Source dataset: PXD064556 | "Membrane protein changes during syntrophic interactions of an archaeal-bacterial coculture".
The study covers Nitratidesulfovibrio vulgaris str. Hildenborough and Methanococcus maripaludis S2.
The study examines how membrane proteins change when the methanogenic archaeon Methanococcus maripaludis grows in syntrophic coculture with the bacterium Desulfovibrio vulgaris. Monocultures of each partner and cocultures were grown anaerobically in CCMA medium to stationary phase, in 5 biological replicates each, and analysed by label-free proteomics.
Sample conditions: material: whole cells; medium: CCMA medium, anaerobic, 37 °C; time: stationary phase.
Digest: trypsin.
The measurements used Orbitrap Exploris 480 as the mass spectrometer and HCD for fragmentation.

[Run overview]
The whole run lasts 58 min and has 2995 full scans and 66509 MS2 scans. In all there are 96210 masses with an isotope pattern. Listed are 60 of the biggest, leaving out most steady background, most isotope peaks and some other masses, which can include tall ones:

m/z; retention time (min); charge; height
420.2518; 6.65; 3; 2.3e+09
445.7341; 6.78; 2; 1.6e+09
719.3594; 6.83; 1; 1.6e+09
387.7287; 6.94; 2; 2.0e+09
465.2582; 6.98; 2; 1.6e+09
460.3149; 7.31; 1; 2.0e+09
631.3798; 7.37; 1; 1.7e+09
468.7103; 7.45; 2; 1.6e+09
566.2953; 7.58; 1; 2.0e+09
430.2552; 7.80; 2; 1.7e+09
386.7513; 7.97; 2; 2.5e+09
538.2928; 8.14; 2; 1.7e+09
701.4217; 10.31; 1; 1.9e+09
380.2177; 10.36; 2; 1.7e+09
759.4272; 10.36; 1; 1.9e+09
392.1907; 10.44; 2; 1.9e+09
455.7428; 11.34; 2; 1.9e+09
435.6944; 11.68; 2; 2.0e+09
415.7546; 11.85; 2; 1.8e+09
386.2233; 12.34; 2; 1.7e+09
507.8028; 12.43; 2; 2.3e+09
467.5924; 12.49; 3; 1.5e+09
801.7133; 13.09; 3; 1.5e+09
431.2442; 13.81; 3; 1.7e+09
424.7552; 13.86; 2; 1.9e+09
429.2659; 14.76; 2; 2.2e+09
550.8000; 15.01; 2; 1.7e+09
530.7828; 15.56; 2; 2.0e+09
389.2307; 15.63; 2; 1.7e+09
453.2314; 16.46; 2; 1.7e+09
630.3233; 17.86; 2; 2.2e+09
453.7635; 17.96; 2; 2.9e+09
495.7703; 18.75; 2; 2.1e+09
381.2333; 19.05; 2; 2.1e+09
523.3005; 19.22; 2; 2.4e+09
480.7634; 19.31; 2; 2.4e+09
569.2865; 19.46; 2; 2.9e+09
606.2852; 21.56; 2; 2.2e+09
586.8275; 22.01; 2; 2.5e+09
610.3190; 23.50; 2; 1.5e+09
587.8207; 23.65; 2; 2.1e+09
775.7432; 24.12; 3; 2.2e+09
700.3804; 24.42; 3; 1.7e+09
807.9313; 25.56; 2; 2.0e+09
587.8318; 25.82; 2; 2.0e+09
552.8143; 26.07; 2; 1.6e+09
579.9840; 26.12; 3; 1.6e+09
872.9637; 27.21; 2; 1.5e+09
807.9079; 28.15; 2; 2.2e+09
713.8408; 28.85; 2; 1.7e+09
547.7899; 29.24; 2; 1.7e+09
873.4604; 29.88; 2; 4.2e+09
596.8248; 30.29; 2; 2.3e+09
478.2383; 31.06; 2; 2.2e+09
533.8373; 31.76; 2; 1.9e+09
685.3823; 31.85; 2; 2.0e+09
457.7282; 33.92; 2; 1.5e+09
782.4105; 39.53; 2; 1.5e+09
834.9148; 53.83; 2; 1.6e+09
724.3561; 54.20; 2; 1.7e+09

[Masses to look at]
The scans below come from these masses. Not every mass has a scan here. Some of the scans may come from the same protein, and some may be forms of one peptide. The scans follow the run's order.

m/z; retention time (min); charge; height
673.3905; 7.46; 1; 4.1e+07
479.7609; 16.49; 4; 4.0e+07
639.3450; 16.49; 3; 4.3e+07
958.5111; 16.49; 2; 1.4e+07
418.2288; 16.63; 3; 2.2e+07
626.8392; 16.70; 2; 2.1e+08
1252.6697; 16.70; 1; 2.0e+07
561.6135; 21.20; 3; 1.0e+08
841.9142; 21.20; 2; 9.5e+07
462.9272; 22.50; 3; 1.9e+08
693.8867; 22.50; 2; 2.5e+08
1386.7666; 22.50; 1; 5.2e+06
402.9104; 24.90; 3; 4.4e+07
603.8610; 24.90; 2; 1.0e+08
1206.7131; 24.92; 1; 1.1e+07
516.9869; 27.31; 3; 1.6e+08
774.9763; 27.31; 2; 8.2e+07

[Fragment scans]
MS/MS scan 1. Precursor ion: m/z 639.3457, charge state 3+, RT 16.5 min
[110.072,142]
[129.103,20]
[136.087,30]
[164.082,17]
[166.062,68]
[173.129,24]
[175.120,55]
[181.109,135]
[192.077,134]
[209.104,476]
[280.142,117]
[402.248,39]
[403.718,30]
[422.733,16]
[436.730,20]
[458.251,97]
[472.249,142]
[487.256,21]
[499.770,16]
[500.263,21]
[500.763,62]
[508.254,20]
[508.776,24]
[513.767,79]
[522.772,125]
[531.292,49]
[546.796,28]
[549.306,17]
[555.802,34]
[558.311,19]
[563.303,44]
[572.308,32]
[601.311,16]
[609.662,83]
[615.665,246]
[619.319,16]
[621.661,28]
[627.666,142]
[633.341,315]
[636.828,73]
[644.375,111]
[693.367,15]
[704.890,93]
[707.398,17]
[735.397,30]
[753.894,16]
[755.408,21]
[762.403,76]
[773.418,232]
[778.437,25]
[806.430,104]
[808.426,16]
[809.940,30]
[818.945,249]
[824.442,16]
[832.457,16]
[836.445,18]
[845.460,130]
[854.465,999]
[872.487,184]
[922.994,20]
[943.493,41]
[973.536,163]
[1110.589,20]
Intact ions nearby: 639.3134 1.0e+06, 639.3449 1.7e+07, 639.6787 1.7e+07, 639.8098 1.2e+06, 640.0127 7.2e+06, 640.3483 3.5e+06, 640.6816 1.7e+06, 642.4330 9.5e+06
Ion assignments:
mz,ion
110.072,immonium H
175.120,y1
181.109,a2
209.104,b2
280.142,b3
402.248,y3
403.718,b8^2
472.249,b9^2
508.254,b5
513.767,b10-H2O^2
522.772,b10^2
531.292,y4
546.796,y9-H2O^2
555.802,y9^2
563.303,b11-H2O^2
572.308,b11^2
615.665,y16^3
633.341,p-H2O^3
636.828,b12^2
644.375,y5
693.367,b13^2
704.890,y12^2
707.398,a7
735.397,b7
753.894,y13-NH3^2
755.408,y6-H2O
762.403,y13^2
773.418,y6
778.437,a8
806.430,b8
809.940,y14-H2O^2
818.945,y14^2
845.460,y15-H2O^2
854.465,y15^2
872.487,y7
922.994,y16^2
943.493,b9
973.536,y8
1110.589,y9
Hits: {"AHAIDRAAHTVEIENLR": "99%"}

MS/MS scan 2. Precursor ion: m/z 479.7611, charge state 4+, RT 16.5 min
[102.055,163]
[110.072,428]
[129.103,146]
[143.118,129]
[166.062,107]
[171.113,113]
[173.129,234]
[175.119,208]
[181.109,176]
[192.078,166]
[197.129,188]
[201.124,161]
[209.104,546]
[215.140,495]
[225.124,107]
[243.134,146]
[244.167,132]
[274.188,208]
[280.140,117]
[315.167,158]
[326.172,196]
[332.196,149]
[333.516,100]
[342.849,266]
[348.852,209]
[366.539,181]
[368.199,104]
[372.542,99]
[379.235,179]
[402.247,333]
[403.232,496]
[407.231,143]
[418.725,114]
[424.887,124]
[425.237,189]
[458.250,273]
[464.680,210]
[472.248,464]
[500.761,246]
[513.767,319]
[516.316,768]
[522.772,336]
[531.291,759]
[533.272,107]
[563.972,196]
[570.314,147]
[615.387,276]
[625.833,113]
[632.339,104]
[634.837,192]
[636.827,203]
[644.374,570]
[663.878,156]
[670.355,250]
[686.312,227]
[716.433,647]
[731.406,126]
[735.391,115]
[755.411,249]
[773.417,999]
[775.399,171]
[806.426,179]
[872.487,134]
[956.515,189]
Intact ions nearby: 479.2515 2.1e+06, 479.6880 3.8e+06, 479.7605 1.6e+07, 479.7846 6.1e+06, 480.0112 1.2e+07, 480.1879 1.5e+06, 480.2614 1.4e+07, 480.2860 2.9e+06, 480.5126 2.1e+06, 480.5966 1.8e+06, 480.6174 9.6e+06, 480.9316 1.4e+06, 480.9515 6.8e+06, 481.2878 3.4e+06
The same neutral mass as scan 1, at another charge and at about the same time. Recurring here: that scan's b10^2, b12^2, y1, y3, y4, y5, y6 and y7.
Ion assignments:
mz,ion
102.055,immonium E
110.072,immonium H
173.129,TV-CO internal
175.119,y1
181.109,a2
201.124,TV internal
209.104,b2
280.140,b3
315.167,b9^3
348.852,b10^3
368.199,b7^2
402.247,y3
424.887,b12^3
472.248,b9^2
513.767,b10-H2O^2
522.772,b10^2
531.291,y4
636.827,b12^2
644.374,y5
735.391,b7
755.411,y6-H2O
773.417,y6
806.426,b8
872.487,y7
956.515,y8-NH3
Hits: {"AHAIDRAAHTVEIENLR": "99%"}
Apparently also in the isolation window: ELTVIAGQK [z=2] - b2 243.134, y3 332.196, y4 403.232, y5 516.316, y6 615.387, y7 716.433

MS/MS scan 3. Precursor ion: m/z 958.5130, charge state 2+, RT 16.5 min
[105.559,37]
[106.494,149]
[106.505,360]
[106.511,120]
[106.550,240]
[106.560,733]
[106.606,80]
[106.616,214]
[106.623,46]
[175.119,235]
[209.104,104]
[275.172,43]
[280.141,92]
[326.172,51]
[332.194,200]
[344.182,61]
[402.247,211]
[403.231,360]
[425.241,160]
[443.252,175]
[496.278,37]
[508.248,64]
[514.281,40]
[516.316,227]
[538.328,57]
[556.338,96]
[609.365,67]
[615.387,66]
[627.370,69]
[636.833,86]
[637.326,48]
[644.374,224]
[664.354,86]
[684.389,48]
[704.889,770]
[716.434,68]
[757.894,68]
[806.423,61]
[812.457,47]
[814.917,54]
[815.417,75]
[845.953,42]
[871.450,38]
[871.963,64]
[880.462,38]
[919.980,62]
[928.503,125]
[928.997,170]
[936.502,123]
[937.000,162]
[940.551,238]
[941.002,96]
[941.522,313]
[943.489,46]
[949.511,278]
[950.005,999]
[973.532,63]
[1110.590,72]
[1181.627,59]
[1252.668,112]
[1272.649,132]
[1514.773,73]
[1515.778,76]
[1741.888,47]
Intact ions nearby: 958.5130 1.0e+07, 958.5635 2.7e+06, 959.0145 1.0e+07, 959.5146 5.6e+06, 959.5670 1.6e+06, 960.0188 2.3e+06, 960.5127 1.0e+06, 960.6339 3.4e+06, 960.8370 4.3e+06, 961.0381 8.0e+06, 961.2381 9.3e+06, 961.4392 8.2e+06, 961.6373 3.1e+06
Same neutral mass as scan 1, in a different charge state and at about the same time. Shared peaks include scan 1's b9, b12^2, y1, y3, y5, y8, y9 and y12^2.
Ion assignments:
mz,ion
175.119,y1
209.104,b2
280.141,b3
402.247,y3
443.252,TVEI internal
508.248,b5
636.833,b12^2
644.374,y5
664.354,b6
704.889,y12^2
757.894,b14^2
806.423,b8
814.917,b15^2
815.417,b15^2 M+1
845.953,y15-NH3^2
871.450,b16^2
943.489,b9
949.511,p-H2O^2
950.005,p-NH3^2
973.532,y8
1110.590,y9
1181.627,y10
1252.668,y11
1272.649,b12
1514.773,b14
1515.778,b14 M+1
1741.888,b16
Hits: {"AHAIDRAAHTVEIENLR": "99%"}

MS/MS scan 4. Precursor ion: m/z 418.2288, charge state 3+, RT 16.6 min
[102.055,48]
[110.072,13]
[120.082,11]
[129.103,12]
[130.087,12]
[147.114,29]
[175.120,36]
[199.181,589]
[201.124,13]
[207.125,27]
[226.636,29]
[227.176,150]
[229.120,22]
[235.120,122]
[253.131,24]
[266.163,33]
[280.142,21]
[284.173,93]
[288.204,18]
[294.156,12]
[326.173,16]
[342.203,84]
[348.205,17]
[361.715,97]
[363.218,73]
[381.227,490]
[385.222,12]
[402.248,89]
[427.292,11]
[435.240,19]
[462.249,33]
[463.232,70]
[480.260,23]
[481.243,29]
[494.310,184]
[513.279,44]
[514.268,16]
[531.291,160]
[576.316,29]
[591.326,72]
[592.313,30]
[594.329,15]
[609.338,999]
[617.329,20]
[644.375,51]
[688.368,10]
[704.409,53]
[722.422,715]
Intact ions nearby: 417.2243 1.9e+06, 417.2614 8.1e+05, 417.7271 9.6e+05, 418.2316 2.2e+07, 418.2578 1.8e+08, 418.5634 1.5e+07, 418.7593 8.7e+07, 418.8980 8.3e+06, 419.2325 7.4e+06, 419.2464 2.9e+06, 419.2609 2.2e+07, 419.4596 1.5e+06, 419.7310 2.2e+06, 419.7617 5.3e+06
Compared with scan 3, this peptide measures about 663.35 Da lighter. Recurring here: that scan's y1, y3 and y5. Shifted by that mass: scan 3's b9 to 280.142 (b3 here).
Ion assignments:
mz,ion
102.055,immonium E
110.072,immonium H
175.120,y1
280.142,b3
288.204,y2
385.222,y3-NH3
402.248,y3
462.249,b5-H2O
480.260,b5
513.279,y4-H2O
514.268,y4-NH3
531.291,y4
591.326,y10^2
644.375,y5
Hits: {"AAHTVEIENLR": "90%"}
Apparently also in the isolation window: ILDLPHK [z=2] - y1 147.114, b2 227.176, y2 284.173, b3 342.203, y3 381.227, y4 494.310, y5 609.338, y6 722.422

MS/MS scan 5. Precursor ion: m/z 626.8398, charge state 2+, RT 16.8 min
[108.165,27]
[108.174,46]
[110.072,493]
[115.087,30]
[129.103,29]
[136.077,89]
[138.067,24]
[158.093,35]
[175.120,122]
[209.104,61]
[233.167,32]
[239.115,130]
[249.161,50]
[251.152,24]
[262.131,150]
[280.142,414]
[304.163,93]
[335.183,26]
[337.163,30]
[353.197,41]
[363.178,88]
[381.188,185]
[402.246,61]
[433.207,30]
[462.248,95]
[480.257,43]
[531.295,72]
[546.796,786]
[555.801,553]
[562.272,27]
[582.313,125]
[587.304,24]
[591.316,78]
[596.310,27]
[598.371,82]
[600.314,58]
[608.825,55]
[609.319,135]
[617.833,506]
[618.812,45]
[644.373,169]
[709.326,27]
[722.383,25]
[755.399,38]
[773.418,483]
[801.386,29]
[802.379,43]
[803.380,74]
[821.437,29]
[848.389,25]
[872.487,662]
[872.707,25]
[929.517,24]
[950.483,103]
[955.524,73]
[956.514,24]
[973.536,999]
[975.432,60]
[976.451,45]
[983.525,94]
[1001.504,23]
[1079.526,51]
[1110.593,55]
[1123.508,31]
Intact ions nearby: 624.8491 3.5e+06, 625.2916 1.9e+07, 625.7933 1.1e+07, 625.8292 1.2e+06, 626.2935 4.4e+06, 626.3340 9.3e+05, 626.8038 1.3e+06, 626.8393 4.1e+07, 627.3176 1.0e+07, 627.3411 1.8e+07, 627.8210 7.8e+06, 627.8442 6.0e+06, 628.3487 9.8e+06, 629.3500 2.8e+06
The same neutral mass as scan 4, in a different charge state and at about the same time. The peaks in common include scan 4's b3, b5, y1, y3, y4, y5 and y10^2.
Ion assignments:
mz,ion
110.072,immonium H
115.087,a2
158.093,y1-NH3
175.120,y1
209.104,AH internal
239.115,HT internal
262.131,b3-H2O
280.142,b3
353.197,a4
363.178,b4-H2O
381.188,b4
402.246,y3
462.248,b5-H2O
480.257,b5
531.295,y4
546.796,y9-H2O^2
555.801,y9^2
582.313,y10-H2O^2
591.316,y10^2
617.833,p-H2O^2
644.373,y5
722.383,b7
755.399,y6-H2O
773.418,y6
872.487,y7
955.524,y8-H2O
956.514,y8-NH3
973.536,y8
1110.593,y9
Hits: {"AAHTVEIENLR": "99%"}

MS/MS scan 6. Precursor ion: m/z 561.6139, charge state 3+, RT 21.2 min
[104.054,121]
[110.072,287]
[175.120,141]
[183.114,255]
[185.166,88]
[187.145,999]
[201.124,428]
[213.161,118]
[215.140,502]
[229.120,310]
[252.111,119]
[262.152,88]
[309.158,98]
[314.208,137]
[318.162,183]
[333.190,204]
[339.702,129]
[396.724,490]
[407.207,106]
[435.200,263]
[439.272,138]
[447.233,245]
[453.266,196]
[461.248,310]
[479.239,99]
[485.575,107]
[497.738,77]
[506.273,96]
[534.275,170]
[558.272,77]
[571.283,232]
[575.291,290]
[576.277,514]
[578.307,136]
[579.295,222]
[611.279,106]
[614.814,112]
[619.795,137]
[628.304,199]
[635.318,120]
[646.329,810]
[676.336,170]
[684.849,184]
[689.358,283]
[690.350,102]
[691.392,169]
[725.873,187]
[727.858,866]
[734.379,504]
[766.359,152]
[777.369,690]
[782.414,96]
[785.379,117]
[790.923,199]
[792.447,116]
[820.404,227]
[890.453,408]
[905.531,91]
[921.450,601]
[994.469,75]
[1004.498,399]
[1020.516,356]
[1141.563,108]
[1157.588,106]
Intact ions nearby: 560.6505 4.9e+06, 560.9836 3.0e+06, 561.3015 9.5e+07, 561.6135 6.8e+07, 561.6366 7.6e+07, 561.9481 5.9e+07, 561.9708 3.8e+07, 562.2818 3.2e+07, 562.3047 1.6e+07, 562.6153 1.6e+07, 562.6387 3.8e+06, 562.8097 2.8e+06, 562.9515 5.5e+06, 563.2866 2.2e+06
Ion assignments:
mz,ion
104.054,immonium M
110.072,immonium H
175.120,y1
201.124,a2
229.120,b2
262.152,y2
333.190,y3
435.200,PEAH internal
461.248,y4
485.575,y13^3
497.738,b9^2
558.272,y5-H2O
576.277,y5
579.295,y10^2
614.814,y11^2
635.318,PEAHVT internal
689.358,y6
727.858,y13^2
785.379,y14^2
820.404,y7
921.450,y8
994.469,b9
1020.516,y9
1157.588,y10
Hits: {"LDPEAHVTMIDQASR": "99%"}

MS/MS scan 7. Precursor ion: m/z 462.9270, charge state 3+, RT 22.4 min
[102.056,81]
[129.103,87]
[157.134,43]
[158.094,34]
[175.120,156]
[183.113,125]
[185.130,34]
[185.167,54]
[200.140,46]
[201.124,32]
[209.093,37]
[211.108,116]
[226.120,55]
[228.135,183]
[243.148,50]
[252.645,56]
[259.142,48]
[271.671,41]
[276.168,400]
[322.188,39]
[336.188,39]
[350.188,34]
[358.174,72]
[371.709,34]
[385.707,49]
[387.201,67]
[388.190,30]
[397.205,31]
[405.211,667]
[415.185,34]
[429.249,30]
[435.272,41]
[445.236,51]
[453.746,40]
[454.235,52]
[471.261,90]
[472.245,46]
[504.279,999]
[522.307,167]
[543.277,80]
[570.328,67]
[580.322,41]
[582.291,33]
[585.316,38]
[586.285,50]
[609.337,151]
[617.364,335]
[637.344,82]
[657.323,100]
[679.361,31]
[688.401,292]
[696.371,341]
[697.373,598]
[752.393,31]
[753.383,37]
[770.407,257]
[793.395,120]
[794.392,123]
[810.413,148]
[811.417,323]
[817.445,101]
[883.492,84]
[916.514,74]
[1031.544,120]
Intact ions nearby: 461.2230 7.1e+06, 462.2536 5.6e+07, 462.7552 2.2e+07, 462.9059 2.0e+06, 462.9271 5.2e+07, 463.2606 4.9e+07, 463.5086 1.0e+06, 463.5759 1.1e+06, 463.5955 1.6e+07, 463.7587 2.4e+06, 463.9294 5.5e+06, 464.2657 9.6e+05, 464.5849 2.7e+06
Ion assignments:
mz,ion
102.056,immonium E
157.134,AL-CO internal
158.094,y1-NH3
175.120,y1
185.130,AL internal
200.140,a2
211.108,b2-NH3
228.135,b2
243.148,NK internal
252.645,y4^2
259.142,y2-NH3
276.168,y2
336.188,y6-NH3^2
350.188,b6^2
358.174,NKD internal
385.707,b7^2
387.201,y3-H2O
405.211,y3
415.185,DVEA internal
454.235,b4-NH3
471.261,b4
472.245,KDVE internal
504.279,y4
570.328,b5
580.322,y10^2
617.364,y5
637.344,y11^2
688.401,y6
752.393,b7-H2O
753.383,b7-NH3
770.407,b7
817.445,y7
883.492,b8
916.514,y8
1031.544,y9
Hits: {"INKDVEALVETR": "99%"}
Apparently also in the isolation window: LNSSSLFR [z=2] - y2 322.188, y3 435.272, y4 522.307, y5 609.337, y6 696.371, y7 810.413

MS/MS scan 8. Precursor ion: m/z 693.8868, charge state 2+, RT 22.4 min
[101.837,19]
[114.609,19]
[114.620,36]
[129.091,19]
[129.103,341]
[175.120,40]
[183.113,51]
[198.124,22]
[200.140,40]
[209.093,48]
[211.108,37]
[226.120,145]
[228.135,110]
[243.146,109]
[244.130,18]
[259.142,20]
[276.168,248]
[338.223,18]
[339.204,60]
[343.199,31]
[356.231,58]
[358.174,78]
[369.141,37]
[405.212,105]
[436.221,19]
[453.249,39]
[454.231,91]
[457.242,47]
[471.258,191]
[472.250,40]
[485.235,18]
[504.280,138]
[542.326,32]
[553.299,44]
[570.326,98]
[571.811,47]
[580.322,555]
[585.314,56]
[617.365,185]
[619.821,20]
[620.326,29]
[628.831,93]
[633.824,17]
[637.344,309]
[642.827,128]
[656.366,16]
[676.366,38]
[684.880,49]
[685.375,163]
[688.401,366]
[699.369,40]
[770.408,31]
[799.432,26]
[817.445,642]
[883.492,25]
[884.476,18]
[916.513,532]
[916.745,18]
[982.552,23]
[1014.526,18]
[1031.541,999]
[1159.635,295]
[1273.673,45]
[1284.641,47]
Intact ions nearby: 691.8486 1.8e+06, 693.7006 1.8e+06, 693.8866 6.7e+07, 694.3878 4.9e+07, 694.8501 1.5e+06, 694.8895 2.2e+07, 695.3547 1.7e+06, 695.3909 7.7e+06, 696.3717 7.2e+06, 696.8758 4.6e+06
The same neutral mass as scan 7, in a different charge state and at about the same time. The peaks in common include that scan's y4, y5, y6, y7, y8, y9, y10^2 and y11^2.
Ion assignments:
mz,ion
175.120,y1
200.140,a2
211.108,b2-NH3
228.135,b2
243.146,NK internal
244.130,KD internal
259.142,y2-NH3
276.168,y2
338.223,b3-H2O
339.204,b3-NH3
343.199,KDV internal
356.231,b3
358.174,NKD internal
405.212,y3
453.249,b4-H2O
454.231,b4-NH3
457.242,NKDV internal
471.258,b4
504.280,y4
553.299,b5-NH3
570.326,b5
571.811,y10-NH3^2
580.322,y10^2
617.365,y5
628.831,y11-NH3^2
637.344,y11^2
684.880,p-H2O^2
685.375,p-NH3^2
688.401,y6
699.369,b6
770.408,b7
799.432,y7-H2O
817.445,y7
883.492,b8
916.513,y8
982.552,b9
1031.541,y9
1159.635,y10
1273.673,y11
Hits: {"INKDVEALVETR": "99%"}

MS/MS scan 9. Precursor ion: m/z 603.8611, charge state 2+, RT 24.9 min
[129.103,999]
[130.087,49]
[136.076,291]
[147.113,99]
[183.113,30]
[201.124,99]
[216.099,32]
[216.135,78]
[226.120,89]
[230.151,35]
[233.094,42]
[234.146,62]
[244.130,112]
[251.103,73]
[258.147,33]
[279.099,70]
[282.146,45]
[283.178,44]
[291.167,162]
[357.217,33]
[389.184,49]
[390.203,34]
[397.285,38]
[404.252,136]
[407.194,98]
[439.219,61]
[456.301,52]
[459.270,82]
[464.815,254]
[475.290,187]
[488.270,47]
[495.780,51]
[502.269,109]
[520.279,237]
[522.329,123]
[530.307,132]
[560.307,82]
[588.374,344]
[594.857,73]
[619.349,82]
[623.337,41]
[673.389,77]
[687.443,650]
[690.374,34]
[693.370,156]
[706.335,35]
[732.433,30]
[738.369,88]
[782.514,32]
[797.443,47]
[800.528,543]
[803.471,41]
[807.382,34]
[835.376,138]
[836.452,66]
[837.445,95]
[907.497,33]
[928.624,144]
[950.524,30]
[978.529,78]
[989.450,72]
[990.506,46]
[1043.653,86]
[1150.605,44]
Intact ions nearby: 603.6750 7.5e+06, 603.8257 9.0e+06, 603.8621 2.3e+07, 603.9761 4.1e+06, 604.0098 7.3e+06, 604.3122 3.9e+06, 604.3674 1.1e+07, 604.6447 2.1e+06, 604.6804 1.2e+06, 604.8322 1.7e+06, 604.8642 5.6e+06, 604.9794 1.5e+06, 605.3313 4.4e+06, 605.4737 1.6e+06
Ion assignments:
mz,ion
129.103,y1-H2O
130.087,y1-NH3
136.076,immonium Y
147.113,y1
216.135,y2-H2O
234.146,y2
244.130,DK internal
251.103,a2
258.147,LGS internal
279.099,b2
291.167,y3
357.217,DKL internal
389.184,b3-H2O
397.285,LVLA internal
404.252,y4
407.194,b3
456.301,y9-NH3^2
464.815,y9^2
475.290,y5
502.269,b4-H2O
520.279,b4
522.329,y10^2
588.374,y6
594.857,p-H2O^2
619.349,b5
687.443,y7
732.433,b6
782.514,y8-H2O
800.528,y8
803.471,b7
928.624,y9
1043.653,y10
Hits: {"YDKLVLALGSK": "99%"}
Apparently also in the isolation window: EVAAYLGINEK [z=2] - y3 390.203, y5 560.307, y6 673.389, y7 836.452, y8 907.497, y9 978.529

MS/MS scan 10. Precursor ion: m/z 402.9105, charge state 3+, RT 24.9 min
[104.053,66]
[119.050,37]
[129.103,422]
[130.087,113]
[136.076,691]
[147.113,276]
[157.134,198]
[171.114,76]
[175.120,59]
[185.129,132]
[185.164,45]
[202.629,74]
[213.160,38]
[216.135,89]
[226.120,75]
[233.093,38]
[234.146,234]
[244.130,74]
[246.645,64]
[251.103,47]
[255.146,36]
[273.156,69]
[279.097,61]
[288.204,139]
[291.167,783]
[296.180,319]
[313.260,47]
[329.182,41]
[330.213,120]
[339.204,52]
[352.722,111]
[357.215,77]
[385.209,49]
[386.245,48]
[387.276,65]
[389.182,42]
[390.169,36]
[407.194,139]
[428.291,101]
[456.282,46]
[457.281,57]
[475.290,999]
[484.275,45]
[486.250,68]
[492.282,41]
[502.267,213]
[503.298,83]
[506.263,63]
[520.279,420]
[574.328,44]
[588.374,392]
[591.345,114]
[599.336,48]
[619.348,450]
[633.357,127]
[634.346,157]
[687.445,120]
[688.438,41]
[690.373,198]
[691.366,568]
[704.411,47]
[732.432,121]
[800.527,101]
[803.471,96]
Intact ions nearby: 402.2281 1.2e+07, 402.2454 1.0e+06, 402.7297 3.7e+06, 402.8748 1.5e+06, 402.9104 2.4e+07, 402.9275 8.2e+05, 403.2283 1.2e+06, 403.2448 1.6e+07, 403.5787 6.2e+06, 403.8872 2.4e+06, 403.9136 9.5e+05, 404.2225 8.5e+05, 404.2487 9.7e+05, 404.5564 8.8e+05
The same neutral mass as scan 9, in a different charge state and at about the same time. Recurring here: scan 9's b7, y1, y2, y3, y5, y6, y7 and y8.
Ion assignments:
mz,ion
129.103,y1-H2O
130.087,y1-NH3
136.076,immonium Y
147.113,y1
157.134,LA-CO internal
171.114,LG internal
185.129,LA internal
185.164,LV-CO internal
202.629,y4^2
213.160,LV internal
216.135,y2-H2O
234.146,y2
244.130,DK internal
251.103,a2
273.156,y3-H2O
279.097,b2
291.167,y3
329.182,ALGS internal
357.215,DKL internal
386.245,y4-H2O
389.182,b3-H2O
390.169,b3-NH3
407.194,b3
456.282,DKLV internal
457.281,y5-H2O
475.290,y5
492.282,a4
502.267,b4-H2O
520.279,b4
588.374,y6
619.348,b5
687.445,y7
732.432,b6
800.527,y8
803.471,b7
Hits: {"YDKLVLALGSK": "99%"}

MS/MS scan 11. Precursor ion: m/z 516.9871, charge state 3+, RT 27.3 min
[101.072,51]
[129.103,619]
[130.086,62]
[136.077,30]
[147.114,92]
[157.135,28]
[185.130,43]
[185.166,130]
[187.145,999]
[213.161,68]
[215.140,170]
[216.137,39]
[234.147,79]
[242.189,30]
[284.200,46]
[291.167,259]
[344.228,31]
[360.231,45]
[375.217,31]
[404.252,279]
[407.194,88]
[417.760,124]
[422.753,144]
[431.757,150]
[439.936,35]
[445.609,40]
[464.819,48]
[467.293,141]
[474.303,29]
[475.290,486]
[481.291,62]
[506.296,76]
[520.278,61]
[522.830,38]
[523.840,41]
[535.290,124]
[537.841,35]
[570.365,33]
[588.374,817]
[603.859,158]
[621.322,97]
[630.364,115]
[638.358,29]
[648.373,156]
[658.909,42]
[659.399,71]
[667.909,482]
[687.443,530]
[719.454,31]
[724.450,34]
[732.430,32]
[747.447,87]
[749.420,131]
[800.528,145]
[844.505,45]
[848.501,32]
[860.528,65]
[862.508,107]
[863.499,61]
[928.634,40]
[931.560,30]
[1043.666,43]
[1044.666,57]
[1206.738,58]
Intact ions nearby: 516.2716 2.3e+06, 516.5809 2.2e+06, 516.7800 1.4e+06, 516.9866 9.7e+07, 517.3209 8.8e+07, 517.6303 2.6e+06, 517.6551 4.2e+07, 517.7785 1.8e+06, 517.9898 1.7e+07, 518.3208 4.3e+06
Against scan 10, the neutral mass is about 342.23 Da heavier. The peaks in common include scan 10's y1, y2, y3, y5, y6, y7 and y8. Moved by the same mass: that scan's b2 to 621.322 (b5 here), b3 to 749.420 (b6 here), b4 to 862.508 (b7 here).
Ion assignments:
mz,ion
129.103,y1-H2O
130.086,y1-NH3
136.077,immonium Y
147.114,y1
157.135,LA-CO internal
185.130,LA internal
185.166,LV-CO internal
187.145,a2
213.161,LV internal
215.140,b2
216.137,y2-H2O
234.147,y2
242.189,LK internal
284.200,VLA internal
291.167,y3
344.228,y7^2
375.217,b6^2
404.252,y4
407.194,KYD internal
422.753,b7-H2O^2
431.757,b7^2
445.609,y12^3
464.819,y9^2
475.290,y5
481.291,b8^2
506.296,b4
520.278,LKYD internal
535.290,KYDK internal
570.365,y6-H2O
588.374,y6
603.859,y11^2
621.322,b5
658.909,y12-H2O^2
659.399,y12-NH3^2
667.909,y12^2
687.443,y7
724.450,y13^2
749.420,b6
800.528,y8
844.505,b7-H2O
862.508,b7
Hits: {"TLKYDKLVLALGSK": "99%"}

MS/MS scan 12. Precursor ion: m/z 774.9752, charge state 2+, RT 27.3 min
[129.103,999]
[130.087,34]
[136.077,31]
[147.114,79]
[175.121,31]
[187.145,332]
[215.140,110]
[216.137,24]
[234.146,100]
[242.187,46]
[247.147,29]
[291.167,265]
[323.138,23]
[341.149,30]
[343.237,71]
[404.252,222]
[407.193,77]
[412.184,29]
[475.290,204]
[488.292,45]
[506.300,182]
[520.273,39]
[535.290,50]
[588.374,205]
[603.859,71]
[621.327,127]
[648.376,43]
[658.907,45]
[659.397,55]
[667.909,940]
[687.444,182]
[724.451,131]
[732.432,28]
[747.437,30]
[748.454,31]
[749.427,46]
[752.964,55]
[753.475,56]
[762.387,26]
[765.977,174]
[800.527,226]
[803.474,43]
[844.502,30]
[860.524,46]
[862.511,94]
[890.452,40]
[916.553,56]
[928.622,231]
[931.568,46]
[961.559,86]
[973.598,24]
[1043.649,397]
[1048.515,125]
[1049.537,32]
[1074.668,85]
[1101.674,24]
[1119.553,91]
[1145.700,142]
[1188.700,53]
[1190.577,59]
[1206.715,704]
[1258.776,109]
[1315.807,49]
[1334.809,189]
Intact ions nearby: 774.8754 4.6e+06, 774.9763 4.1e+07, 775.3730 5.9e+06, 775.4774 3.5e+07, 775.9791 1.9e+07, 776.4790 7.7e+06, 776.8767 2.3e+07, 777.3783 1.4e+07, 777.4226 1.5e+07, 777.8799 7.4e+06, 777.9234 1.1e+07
Same neutral mass as scan 11, in a different charge state and at about the same time. Recurring here: scan 11's y4, y5, y6, y7, y8, y11^2, y12^2 and y13^2.
Ion assignments:
mz,ion
129.103,y1-H2O
130.087,y1-NH3
136.077,immonium Y
147.114,y1
187.145,a2
215.140,b2
216.137,y2-H2O
234.146,y2
242.187,LK internal
291.167,y3
343.237,b3
404.252,y4
407.193,KYD internal
475.290,y5
488.292,b4-H2O
506.300,b4
535.290,KYDK internal
588.374,y6
603.859,y11^2
621.327,b5
658.907,y12-H2O^2
659.397,y12-NH3^2
667.909,y12^2
687.444,y7
724.451,y13^2
749.427,b6
765.977,p-H2O^2
800.527,y8
844.502,b7-H2O
862.511,b7
928.622,y9
1043.649,y10
1074.668,b9
1145.700,b10
1188.700,y11-H2O
1206.715,y11
1258.776,b11
1315.807,b12
1334.809,y12
Hits: {"TLKYDKLVLALGSK": "99%"}

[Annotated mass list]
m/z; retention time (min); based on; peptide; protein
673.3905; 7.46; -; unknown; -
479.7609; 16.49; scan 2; AHAIDRAAHTVEIENLR; Pyridine nucleotide-disulfide oxidoreductase (Q726E1)
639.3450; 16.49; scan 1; AHAIDRAAHTVEIENLR; Pyridine nucleotide-disulfide oxidoreductase (Q726E1)
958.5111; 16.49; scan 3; AHAIDRAAHTVEIENLR; Pyridine nucleotide-disulfide oxidoreductase (Q726E1)
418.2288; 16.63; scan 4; AAHTVEIENLR; Pyridine nucleotide-disulfide oxidoreductase (Q726E1)
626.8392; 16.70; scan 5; AAHTVEIENLR; Pyridine nucleotide-disulfide oxidoreductase (Q726E1)
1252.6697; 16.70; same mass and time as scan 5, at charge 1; AAHTVEIENLR; Pyridine nucleotide-disulfide oxidoreductase (Q726E1)
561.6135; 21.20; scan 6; LDPEAHVTMIDQASR; Pyridine nucleotide-disulfide oxidoreductase (Q726E1)
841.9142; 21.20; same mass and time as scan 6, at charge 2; LDPEAHVTMIDQASR; Pyridine nucleotide-disulfide oxidoreductase (Q726E1)
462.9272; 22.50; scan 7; INKDVEALVETR; Pyridine nucleotide-disulfide oxidoreductase (Q726E1)
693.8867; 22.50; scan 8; INKDVEALVETR; Pyridine nucleotide-disulfide oxidoreductase (Q726E1)
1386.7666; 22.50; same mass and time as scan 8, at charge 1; INKDVEALVETR; Pyridine nucleotide-disulfide oxidoreductase (Q726E1)
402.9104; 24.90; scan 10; YDKLVLALGSK; Pyridine nucleotide-disulfide oxidoreductase (Q726E1)
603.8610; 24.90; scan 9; YDKLVLALGSK; Pyridine nucleotide-disulfide oxidoreductase (Q726E1)
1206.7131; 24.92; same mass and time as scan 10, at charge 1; YDKLVLALGSK; Pyridine nucleotide-disulfide oxidoreductase (Q726E1)
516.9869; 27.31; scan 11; TLKYDKLVLALGSK; Pyridine nucleotide-disulfide oxidoreductase (Q726E1)
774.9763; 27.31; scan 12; TLKYDKLVLALGSK; Pyridine nucleotide-disulfide oxidoreductase (Q726E1)

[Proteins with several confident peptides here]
- Scans 1, 2, 3, 4, 5, 6, 7, 8, 9, 10, 11 and 12: 6 peptides of Pyridine nucleotide-disulfide oxidoreductase (DVU_3212, Q726E1, Nitratidesulfovibrio vulgaris). These scans cover residues 24-38, 76-104 and 110-123 of its 569 residues.